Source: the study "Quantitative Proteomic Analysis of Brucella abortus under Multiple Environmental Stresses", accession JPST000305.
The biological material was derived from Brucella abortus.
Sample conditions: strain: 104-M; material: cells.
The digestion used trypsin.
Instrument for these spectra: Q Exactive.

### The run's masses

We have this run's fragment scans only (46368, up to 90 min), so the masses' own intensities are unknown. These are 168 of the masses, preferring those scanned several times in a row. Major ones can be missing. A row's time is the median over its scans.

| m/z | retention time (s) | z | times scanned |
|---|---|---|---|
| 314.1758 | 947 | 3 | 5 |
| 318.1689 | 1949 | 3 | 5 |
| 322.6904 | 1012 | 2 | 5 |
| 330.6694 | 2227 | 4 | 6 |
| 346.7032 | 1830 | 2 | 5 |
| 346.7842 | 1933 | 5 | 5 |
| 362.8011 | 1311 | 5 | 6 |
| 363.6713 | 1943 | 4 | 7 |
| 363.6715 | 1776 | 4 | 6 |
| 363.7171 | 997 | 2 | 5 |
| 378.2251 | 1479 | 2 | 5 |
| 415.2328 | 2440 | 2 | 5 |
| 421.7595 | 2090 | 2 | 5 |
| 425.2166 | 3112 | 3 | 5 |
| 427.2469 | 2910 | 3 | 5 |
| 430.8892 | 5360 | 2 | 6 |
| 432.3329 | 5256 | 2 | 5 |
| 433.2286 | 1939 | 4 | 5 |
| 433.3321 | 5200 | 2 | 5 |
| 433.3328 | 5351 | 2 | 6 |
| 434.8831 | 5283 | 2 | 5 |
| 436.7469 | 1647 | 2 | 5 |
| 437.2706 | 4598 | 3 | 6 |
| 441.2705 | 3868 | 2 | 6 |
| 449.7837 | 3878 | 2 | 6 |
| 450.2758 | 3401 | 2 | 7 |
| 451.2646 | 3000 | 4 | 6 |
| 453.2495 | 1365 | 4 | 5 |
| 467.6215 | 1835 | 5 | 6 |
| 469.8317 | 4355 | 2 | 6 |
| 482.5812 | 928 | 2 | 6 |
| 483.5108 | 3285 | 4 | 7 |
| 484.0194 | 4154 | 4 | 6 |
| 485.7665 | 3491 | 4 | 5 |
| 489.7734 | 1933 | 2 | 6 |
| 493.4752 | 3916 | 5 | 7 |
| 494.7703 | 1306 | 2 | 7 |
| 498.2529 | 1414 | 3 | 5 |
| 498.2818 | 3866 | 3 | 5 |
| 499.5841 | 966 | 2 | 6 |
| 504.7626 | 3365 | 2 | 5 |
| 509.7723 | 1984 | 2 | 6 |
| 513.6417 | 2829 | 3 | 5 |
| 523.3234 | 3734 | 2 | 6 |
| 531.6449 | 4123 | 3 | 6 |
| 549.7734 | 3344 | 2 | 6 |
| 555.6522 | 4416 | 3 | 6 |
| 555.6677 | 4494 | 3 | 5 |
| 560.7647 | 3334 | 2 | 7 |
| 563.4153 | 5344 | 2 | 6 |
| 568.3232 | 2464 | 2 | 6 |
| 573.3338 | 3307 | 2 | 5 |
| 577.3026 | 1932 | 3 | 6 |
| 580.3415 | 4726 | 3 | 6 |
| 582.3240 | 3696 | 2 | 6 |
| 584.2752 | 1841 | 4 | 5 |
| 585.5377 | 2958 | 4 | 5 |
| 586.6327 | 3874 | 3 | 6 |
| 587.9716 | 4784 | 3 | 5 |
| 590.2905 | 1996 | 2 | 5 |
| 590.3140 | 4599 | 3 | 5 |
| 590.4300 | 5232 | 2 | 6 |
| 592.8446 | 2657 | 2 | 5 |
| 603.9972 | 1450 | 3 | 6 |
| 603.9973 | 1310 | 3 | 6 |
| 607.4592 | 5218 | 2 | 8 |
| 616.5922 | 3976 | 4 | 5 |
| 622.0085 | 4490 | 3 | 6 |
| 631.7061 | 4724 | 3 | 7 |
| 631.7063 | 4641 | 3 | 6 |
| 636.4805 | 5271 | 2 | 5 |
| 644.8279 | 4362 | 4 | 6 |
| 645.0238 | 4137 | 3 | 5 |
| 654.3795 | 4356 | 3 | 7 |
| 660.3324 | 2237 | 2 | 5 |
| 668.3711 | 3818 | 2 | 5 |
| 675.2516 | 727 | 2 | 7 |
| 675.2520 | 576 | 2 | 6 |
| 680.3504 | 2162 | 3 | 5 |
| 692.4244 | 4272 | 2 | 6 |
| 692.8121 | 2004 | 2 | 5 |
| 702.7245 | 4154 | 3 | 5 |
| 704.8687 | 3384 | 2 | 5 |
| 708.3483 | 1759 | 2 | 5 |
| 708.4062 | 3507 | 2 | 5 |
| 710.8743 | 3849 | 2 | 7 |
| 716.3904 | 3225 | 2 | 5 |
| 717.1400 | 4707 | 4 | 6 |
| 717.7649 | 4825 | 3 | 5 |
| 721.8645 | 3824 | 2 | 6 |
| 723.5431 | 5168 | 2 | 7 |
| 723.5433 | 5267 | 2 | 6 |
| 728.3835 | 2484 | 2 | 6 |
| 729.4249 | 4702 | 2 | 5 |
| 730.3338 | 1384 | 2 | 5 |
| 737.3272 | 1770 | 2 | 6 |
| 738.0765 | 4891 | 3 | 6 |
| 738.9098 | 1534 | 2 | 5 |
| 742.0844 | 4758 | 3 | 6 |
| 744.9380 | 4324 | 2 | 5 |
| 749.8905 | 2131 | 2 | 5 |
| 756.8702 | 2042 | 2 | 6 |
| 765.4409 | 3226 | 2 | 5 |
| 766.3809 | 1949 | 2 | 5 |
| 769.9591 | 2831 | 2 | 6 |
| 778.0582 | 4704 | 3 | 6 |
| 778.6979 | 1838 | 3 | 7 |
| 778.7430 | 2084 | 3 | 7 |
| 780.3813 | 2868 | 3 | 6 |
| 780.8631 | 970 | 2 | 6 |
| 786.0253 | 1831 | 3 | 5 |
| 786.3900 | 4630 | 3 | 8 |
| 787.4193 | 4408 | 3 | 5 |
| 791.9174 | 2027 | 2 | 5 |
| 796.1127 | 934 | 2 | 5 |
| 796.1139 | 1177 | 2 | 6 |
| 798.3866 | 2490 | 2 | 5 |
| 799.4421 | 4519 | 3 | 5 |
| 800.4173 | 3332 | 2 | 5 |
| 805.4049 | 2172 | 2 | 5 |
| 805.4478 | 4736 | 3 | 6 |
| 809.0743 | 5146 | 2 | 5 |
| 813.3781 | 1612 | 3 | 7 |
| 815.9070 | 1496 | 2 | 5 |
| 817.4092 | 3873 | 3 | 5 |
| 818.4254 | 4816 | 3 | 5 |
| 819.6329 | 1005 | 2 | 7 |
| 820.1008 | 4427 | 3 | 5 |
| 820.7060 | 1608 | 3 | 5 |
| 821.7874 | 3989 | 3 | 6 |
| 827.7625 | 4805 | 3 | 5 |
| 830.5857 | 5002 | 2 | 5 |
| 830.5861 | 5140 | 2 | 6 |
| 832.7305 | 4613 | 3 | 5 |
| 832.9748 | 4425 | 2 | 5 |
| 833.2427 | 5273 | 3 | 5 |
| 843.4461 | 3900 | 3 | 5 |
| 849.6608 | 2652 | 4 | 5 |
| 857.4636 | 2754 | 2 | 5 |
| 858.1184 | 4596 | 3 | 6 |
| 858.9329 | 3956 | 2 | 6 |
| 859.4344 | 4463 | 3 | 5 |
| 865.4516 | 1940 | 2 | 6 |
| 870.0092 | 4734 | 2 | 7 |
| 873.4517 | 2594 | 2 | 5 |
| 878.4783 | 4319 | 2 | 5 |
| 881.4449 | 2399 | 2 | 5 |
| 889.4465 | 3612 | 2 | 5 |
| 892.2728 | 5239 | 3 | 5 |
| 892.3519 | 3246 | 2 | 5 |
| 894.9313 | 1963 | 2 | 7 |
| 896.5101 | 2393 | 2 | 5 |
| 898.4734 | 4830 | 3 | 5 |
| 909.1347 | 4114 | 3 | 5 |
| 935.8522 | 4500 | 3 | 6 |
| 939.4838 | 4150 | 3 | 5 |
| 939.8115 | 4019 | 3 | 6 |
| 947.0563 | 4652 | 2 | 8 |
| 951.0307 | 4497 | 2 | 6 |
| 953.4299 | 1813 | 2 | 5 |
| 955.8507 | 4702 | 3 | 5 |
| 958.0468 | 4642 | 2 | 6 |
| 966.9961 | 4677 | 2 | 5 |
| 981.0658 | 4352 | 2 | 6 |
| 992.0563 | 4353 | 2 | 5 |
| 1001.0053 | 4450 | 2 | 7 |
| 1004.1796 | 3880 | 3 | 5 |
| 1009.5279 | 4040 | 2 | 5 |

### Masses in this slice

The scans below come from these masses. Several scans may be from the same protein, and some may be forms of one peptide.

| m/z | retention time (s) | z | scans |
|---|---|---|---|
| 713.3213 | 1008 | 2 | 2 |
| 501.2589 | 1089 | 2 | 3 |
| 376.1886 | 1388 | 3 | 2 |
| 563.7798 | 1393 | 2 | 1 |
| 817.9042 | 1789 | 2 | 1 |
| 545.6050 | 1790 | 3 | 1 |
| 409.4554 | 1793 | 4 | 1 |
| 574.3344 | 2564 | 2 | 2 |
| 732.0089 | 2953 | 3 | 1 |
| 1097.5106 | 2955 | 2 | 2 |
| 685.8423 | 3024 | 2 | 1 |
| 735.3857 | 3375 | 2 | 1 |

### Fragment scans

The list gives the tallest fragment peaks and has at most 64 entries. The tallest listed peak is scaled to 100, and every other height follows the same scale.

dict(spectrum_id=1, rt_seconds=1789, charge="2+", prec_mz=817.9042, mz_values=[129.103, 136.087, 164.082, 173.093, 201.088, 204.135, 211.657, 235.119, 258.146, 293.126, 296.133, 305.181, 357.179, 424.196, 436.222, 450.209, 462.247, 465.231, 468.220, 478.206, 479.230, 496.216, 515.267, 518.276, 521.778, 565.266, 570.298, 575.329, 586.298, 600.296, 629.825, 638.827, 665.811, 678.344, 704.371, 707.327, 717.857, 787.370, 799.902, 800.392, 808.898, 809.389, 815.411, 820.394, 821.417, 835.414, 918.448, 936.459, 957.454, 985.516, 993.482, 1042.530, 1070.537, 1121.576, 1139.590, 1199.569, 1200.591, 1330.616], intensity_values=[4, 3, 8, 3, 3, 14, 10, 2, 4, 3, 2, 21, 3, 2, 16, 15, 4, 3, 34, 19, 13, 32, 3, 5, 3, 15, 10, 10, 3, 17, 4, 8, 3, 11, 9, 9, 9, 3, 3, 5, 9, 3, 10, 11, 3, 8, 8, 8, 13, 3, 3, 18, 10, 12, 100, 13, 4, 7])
First choice: AEGTHPGGIHIEMTGK
Probability correct: 99%
Competing matches: none found
Peak assignments:
129.10,y1-H2O
173.09,a2
201.09,b2
204.14,y2
235.12,int(HP)
296.13,int(GTH)
305.18,y3
436.22,y4
462.25,int(PGGIH)
468.22,a5
478.21,b5-H2O
479.23,b10^2
496.22,b5
521.78,y10^2
565.27,y5
570.30,y11^2
575.33,int(PGGIHI)
600.30,b12^2
629.83,y12-H2O^2
638.83,y12^2
665.81,b13^2
678.34,y6
707.33,b14-H2O^2
717.86,y14^2
808.90,precursor-H2O^2
809.39,precursor-NH3^2
815.41,y7
820.39,b9
957.45,b10
985.52,y9
1042.53,y10
1070.54,b11
1121.58,y11-H2O
1139.59,y11
1199.57,b12
1330.62,b13

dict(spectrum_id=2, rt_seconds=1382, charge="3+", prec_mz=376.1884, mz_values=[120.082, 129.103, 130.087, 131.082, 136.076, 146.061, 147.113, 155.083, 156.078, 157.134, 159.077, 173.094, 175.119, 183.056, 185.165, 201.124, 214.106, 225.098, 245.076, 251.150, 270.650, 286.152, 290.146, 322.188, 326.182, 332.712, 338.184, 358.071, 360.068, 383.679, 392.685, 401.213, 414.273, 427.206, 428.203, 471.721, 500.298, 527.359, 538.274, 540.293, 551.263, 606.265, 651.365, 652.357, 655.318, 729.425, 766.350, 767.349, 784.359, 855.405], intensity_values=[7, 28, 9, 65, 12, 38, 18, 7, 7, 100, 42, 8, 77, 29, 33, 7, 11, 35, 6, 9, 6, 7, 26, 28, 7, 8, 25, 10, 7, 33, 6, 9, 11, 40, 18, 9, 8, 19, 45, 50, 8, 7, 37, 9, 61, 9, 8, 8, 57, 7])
First choice: AISAEDLHDR
Probability correct: 99%
Competing matches: none found
Peak assignments:
131.08,int(SA-CO)
157.13,a2
159.08,int(SA)
175.12,y1
201.12,int(IS)
214.11,y3^2
245.08,int(ED)
251.15,int(LH)
270.65,y4^2
290.15,y2
383.68,y6-H2O^2
392.69,y6^2
427.21,y3
428.20,y7^2
471.72,y8^2
540.29,y4
655.32,y5
766.35,y6-H2O
784.36,y6
855.41,y7

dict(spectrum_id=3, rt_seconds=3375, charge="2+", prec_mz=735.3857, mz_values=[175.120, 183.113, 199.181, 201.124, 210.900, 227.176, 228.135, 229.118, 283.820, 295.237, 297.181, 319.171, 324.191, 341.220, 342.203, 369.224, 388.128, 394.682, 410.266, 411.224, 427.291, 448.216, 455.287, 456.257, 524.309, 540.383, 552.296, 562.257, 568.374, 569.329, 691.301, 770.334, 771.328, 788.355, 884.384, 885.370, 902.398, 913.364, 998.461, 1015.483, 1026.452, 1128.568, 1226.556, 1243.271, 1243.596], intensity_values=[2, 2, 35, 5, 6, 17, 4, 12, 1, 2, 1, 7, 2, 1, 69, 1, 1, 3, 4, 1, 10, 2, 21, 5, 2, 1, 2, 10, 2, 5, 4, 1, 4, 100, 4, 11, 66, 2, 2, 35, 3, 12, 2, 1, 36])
First choice: LIDLLNPENESGR
Probability correct: 99%
Competing matches: none found
Peak assignments:
175.12,y1
199.18,a2
201.12,int(ID-CO)
227.18,b2
228.14,int(LN)
229.12,int(ID)
319.17,y3
324.19,b3-H2O
341.22,int(LLN)
342.20,b3
394.68,y7^2
427.29,a4
448.22,y4
455.29,b4
562.26,y5
568.37,b5
691.30,y6
771.33,y7-NH3
788.36,y7
884.38,y8-H2O
885.37,y8-NH3
902.40,y8
998.46,y9-NH3
1015.48,y9
1128.57,y10
1243.60,y11

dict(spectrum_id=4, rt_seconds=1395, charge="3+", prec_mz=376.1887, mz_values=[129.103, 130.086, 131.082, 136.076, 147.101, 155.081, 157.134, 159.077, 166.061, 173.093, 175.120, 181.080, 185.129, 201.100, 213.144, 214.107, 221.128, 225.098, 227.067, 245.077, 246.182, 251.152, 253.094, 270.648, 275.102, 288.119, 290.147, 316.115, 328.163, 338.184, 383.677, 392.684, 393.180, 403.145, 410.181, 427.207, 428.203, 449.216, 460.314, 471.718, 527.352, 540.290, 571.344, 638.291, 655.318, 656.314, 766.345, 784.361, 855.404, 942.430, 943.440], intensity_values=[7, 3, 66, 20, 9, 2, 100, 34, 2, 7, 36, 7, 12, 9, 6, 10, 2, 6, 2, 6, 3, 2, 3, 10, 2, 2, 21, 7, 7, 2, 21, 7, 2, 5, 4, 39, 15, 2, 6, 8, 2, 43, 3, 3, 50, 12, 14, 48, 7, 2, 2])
The same precursor as scan 2 and at about the same time. Recurring here: that scan's y4, y4^2, y5, y6, y6^2, y7, y7^2 and y8^2.
First choice: AISAEDLHDR
Probability correct: 99%
Competing matches: none found
Peak assignments:
131.08,int(SA-CO)
157.13,a2
159.08,int(SA)
175.12,y1
185.13,b2
214.11,y3^2
225.10,int(HD-CO)
227.07,int(ED-H2O)
245.08,int(ED)
251.15,int(LH)
253.09,int(HD)
270.65,y4^2
288.12,int(SAE)
290.15,y2
316.12,int(AED)
328.16,y5^2
383.68,y6-H2O^2
392.68,y6^2
403.15,int(SAED)
410.18,y3-NH3
427.21,y3
428.20,y7^2
471.72,y8^2
540.29,y4
638.29,y5-NH3
655.32,y5
766.35,y6-H2O
784.36,y6
855.40,y7
942.43,y8
943.44,y8 isotope

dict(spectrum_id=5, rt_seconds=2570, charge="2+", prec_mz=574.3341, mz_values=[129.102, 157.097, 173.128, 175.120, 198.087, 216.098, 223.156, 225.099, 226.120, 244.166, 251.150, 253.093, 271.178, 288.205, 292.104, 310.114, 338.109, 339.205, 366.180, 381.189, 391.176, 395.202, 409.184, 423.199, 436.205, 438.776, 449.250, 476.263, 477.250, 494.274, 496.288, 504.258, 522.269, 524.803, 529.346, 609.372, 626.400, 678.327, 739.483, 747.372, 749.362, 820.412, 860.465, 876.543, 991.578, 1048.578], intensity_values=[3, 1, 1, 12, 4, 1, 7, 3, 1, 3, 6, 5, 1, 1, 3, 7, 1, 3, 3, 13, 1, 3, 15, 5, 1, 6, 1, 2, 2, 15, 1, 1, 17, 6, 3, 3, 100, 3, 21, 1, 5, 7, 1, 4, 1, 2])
First choice: VGDHLPQLIR
Probability correct: 99%
Competing matches: none found
Peak assignments:
129.10,a2
157.10,b2
175.12,y1
223.16,int(HL-CO)
225.10,int(DH-CO)
226.12,int(PQ)
251.15,int(HL)
253.09,int(DH)
271.18,y2-NH3
288.21,y2
310.11,int(GDH)
339.21,int(LPQ)
366.18,int(DHL)
381.19,a4
391.18,b4-H2O
409.18,b4
423.20,int(GDHL)
438.78,y7^2
476.26,int(HLPQ)
494.27,a5
496.29,y8^2
504.26,b5-H2O
522.27,b5
524.80,y9^2
529.35,y4
609.37,y5-NH3
626.40,y5
739.48,y6
747.37,b7
860.47,b8
876.54,y7
991.58,y8

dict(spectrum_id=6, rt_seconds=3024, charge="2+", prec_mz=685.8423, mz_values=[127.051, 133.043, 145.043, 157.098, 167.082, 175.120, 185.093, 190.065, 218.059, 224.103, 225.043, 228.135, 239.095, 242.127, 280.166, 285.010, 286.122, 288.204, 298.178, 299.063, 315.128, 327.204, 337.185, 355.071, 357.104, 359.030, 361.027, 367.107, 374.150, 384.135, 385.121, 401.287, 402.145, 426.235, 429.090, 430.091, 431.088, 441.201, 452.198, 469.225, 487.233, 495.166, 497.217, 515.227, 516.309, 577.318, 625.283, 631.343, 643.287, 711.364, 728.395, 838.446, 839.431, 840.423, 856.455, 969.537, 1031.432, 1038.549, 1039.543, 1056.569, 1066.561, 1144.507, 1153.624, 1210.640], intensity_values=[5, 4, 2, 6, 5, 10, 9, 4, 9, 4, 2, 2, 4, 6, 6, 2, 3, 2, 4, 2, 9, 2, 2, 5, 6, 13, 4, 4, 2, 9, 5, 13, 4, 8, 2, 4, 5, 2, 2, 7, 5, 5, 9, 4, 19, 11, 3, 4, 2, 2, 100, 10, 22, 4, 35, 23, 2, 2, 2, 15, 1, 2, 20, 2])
First choice: C(+57.02)GPSLQPDDLIR
Probability correct: 99%
Competing matches: none found
Peak assignments:
133.04,a1
157.10,int(PS-CO)
167.08,int(PS-H2O)
175.12,y1
185.09,int(PS)
190.07,a2
218.06,b2
280.17,int(PSL-H2O)
288.20,y2
298.18,int(PSL)
374.15,a4
384.14,b4-H2O
401.29,y3
402.15,b4
426.24,int(PSLQ)
441.20,int(PDDL)
487.23,a5
497.22,b5-H2O
515.23,b5
516.31,y4
577.32,y10^2
625.28,b6-H2O
631.34,y5
643.29,b6
711.36,y6-NH3
728.40,y6
838.45,y7-H2O
839.43,y7-NH3
856.46,y7
969.54,y8
1038.55,y9-H2O
1039.54,y9-NH3
1056.57,y9
1153.62,y10
1210.64,y11

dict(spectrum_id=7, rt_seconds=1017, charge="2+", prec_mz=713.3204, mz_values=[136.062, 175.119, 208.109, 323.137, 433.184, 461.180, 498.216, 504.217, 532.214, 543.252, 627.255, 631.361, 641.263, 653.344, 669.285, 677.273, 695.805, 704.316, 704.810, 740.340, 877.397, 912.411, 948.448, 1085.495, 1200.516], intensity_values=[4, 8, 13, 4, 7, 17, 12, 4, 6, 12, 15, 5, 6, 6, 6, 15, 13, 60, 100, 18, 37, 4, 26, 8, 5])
First choice: QPDHAHIEYC(+57.02)R
Probability correct: 99%
Competing matches: none found
Peak assignments:
175.12,y1
208.11,b2-H2O
323.14,b3-H2O
461.18,b4-NH3
498.22,y3
532.21,b5-NH3
543.25,y8^2
627.26,y4
704.32,precursor-H2O^2
704.81,precursor-NH3^2
740.34,y5
877.40,y6
948.45,y7
1085.50,y8
1200.52,y9

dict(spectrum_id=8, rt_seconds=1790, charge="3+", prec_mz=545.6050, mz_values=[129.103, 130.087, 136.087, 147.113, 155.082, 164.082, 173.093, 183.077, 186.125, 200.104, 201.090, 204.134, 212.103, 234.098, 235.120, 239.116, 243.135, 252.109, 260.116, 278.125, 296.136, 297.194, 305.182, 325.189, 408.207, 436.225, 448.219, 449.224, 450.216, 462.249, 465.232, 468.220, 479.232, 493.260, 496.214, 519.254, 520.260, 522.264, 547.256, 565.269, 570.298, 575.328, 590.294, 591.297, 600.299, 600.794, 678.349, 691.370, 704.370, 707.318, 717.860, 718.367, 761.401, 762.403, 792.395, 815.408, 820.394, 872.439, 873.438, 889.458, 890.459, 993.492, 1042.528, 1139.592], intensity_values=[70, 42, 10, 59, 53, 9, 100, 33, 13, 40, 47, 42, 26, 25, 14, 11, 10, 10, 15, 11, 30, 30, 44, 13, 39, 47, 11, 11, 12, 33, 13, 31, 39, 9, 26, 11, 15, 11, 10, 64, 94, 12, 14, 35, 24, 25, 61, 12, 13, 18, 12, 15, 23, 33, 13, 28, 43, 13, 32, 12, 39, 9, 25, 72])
Same neutral mass as scan 1, in a different charge state and at about the same time. The peaks in common include scan 1's y4, y5, y6, y7, y10, y11, y11^2 and y14^2.
First choice: AEGTHPGGIHIEMTGK
Probability correct: 99%
Competing matches: none found
Peak assignments:
129.10,y1-H2O
130.09,y1-NH3
147.11,y1
155.08,int(PG)
173.09,a2
183.08,b2-H2O
186.13,y2-H2O
201.09,b2
204.13,y2
212.10,int(PGG)
235.12,int(HP)
239.12,int(TH)
243.14,int(IE)
278.13,int(GTH-H2O)
296.14,int(GTH)
305.18,y3
325.19,int(PGGI)
408.21,y7^2
436.23,y4
462.25,int(PGGIH)
468.22,a5
479.23,b10^2
493.26,y9^2
496.21,b5
547.26,y5-H2O
565.27,y5
570.30,y11^2
575.33,int(PGGIHI)
591.30,b12-H2O^2
600.30,b12^2
678.35,y6
707.32,b8
717.86,y14^2
718.37,y14^2 isotope
815.41,y7
820.39,b9
1042.53,y10
1139.59,y11

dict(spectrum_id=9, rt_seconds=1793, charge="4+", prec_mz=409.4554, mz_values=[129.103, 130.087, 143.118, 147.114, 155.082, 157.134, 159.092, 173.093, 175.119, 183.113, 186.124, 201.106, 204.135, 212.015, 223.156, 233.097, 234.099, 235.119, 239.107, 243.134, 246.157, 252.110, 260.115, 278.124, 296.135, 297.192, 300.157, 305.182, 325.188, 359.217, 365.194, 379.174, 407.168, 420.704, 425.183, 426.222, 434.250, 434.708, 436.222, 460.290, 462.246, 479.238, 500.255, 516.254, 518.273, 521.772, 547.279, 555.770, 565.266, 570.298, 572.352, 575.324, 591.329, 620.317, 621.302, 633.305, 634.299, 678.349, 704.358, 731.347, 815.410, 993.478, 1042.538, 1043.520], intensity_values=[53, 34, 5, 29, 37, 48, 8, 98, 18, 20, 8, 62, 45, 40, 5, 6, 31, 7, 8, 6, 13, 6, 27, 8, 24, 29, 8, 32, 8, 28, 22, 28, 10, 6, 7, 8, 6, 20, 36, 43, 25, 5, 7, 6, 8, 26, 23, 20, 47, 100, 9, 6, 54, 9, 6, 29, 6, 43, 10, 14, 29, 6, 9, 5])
Same neutral mass as scan 8, in a different charge state and at about the same time. The peaks in common include scan 8's y2, y3, y4, y5, y6, y7, y10 and y11^2.
First choice: AEGTHPGGIHIEMTGK
Probability correct: 99%
Competing matches: none found
Peak assignments:
129.10,y1-H2O
130.09,y1-NH3
147.11,y1
173.09,a2
186.12,y2-H2O
204.14,y2
278.12,int(GTH-H2O)
296.14,int(GTH)
305.18,y3
325.19,int(PGGI)
365.19,int(GGIH)
426.22,y12^3
436.22,y4
462.25,int(PGGIH)
521.77,y10^2
565.27,y5
570.30,y11^2
678.35,y6
815.41,y7
1042.54,y10

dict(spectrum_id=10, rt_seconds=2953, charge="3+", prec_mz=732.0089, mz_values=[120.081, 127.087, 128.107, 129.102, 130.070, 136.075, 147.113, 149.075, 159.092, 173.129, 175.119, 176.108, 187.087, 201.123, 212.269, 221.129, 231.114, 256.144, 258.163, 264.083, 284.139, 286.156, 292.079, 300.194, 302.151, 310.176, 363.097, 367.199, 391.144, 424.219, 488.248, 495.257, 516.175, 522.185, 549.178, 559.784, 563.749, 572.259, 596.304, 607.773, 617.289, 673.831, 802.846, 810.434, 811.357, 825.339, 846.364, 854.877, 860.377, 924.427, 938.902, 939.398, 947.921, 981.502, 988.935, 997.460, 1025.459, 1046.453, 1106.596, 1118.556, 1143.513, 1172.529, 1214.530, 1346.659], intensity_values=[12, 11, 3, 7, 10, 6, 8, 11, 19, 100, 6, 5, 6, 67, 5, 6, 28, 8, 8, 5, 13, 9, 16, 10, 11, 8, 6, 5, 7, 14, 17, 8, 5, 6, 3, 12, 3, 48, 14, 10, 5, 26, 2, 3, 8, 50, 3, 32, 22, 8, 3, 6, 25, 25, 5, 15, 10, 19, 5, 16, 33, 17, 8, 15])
First choice: TVVWSC(+57.02)DPMHGNTITAGGYK
Probability correct: 99%
Competing matches: none found
Peak assignments:
129.10,y1-H2O
136.08,imm. Y
147.11,y1
159.09,imm. W
173.13,a2
201.12,b2
286.16,int(VW)
300.19,b3
310.18,y2
363.10,int(SC(+57.02)D)
367.20,y3
424.22,y4
495.26,y5
549.18,int(WSC(+57.02)D)
559.78,y11^2
596.30,y6
673.83,y13^2
802.85,y15-NH3^2
810.43,y8
811.36,y15^2
846.36,y16-NH3^2
854.88,y16^2
938.90,y17-H2O^2
939.40,y17-NH3^2
947.92,y17^2
981.50,y10
988.94,y18-NH3^2
997.46,y18^2
1118.56,y11
1346.66,y13
Probably mixed in: FTAPWENEPTDR (2+, m/z 731.84): y1 175.12, y4 488.25, y5 617.29, y7 860.38, y8 1046.45, y9 1143.51

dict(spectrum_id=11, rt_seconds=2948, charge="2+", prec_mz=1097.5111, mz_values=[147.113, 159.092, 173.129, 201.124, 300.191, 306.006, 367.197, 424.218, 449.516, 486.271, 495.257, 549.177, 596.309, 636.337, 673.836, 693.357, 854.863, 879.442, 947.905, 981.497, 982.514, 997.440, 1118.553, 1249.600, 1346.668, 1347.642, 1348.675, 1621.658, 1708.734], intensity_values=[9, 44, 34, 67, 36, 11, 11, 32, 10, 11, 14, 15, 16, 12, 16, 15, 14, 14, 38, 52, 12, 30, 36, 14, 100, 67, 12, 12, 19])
The same neutral mass as scan 10, at another charge and at about the same time. Recurring here: scan 10's y6, y10, y11, y13, y13^2, y16^2, y17^2 and y18^2.
First choice: TVVWSC(+57.02)DPMHGNTITAGGYK
Probability correct: 99%
Competing matches: none found
Peak assignments:
147.11,y1
159.09,imm. W
173.13,a2
201.12,b2
300.19,b3
367.20,y3
424.22,y4
486.27,b4
495.26,y5
549.18,int(WSC(+57.02)D)
596.31,y6
673.84,y13^2
854.86,y16^2
947.91,y17^2
981.50,y10
997.44,y18^2
1118.55,y11
1249.60,y12
1346.67,y13
1708.73,y16

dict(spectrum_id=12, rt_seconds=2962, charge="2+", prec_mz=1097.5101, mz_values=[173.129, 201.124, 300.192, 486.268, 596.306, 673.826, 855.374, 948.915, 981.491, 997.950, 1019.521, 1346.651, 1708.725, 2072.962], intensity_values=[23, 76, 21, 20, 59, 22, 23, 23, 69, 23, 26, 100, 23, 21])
Same neutral mass as scan 10, in a different charge state and at about the same time. Recurring here: scan 10's b2, b3, y6, y10, y13 and y13^2.
First choice: TVVWSC(+57.02)DPMHGNTITAGGYK
Probability correct: 90%
Competing matches: none found
Peak assignments:
173.13,a2
201.12,b2
300.19,b3
486.27,b4
596.31,y6
673.83,y13^2
981.49,y10
1346.65,y13
1708.73,y16

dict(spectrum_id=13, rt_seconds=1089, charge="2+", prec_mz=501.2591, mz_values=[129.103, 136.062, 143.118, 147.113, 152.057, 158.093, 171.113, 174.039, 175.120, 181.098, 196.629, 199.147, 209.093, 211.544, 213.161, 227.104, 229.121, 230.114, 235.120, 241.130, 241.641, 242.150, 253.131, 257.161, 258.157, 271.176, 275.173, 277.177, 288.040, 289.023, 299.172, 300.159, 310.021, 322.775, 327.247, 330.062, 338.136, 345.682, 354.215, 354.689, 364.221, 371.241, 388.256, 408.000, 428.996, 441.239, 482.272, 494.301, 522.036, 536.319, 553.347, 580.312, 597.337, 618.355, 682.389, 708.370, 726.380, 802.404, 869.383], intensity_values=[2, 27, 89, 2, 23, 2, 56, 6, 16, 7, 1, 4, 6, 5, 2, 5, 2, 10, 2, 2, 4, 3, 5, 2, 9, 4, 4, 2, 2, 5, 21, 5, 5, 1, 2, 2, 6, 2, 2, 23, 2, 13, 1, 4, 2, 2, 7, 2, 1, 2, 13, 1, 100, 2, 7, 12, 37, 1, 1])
First choice: no peptide assigned

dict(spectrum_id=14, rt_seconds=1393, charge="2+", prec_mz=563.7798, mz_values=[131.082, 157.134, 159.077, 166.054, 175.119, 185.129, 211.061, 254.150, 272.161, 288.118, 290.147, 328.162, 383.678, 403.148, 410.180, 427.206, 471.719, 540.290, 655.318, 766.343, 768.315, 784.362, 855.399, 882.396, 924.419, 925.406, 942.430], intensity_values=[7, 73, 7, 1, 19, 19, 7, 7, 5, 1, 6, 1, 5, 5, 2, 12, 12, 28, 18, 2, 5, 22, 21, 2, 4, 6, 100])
The same neutral mass as scan 4, at another charge and at about the same time. The peaks in common include that scan's y3, y4, y5, y5^2, y6, y7, y8 and y8^2.
First choice: AISAEDLHDR
Probability correct: 99%
Competing matches: none found
Peak assignments:
131.08,int(SA-CO)
157.13,a2
159.08,int(SA)
175.12,y1
185.13,b2
254.15,b3-H2O
272.16,b3
288.12,int(SAE)
290.15,y2
328.16,y5^2
383.68,y6-H2O^2
403.15,int(SAED)
410.18,y3-NH3
427.21,y3
471.72,y8^2
540.29,y4
655.32,y5
766.34,y6-H2O
784.36,y6
855.40,y7
924.42,y8-H2O
925.41,y8-NH3
942.43,y8

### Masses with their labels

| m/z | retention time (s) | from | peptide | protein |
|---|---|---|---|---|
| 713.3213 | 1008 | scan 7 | QPDHAHIEYC(+57.02)R | dhs |
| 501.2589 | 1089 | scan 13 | unknown | - |
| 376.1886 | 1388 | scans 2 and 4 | AISAEDLHDR | dhs |
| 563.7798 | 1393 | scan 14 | AISAEDLHDR | dhs |
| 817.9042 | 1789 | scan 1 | AEGTHPGGIHIEMTGK | dhs |
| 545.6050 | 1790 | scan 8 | AEGTHPGGIHIEMTGK | dhs |
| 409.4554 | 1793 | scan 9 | AEGTHPGGIHIEMTGK | dhs |
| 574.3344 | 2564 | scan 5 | VGDHLPQLIR | dhs |
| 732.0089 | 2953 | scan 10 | TVVWSC(+57.02)DPMHGNTITAGGYK | dhs |
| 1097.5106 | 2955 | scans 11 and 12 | TVVWSC(+57.02)DPMHGNTITAGGYK | dhs |
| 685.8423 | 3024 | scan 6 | C(+57.02)GPSLQPDDLIR | dhs |
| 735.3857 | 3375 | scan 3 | LIDLLNPENESGR | dhs |

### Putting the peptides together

- Scans 1, 2, 3, 4, 5, 6, 7, 8, 9, 10, 11, 12 and 14: 7 peptides of Phospho-2-dehydro-3-deoxyheptonate aldolase (dhs, Q57DB6). These scans cover residues 272-282, 292-316, 328-337, 345-364, 384-399 and 410-419 of its 459 residues.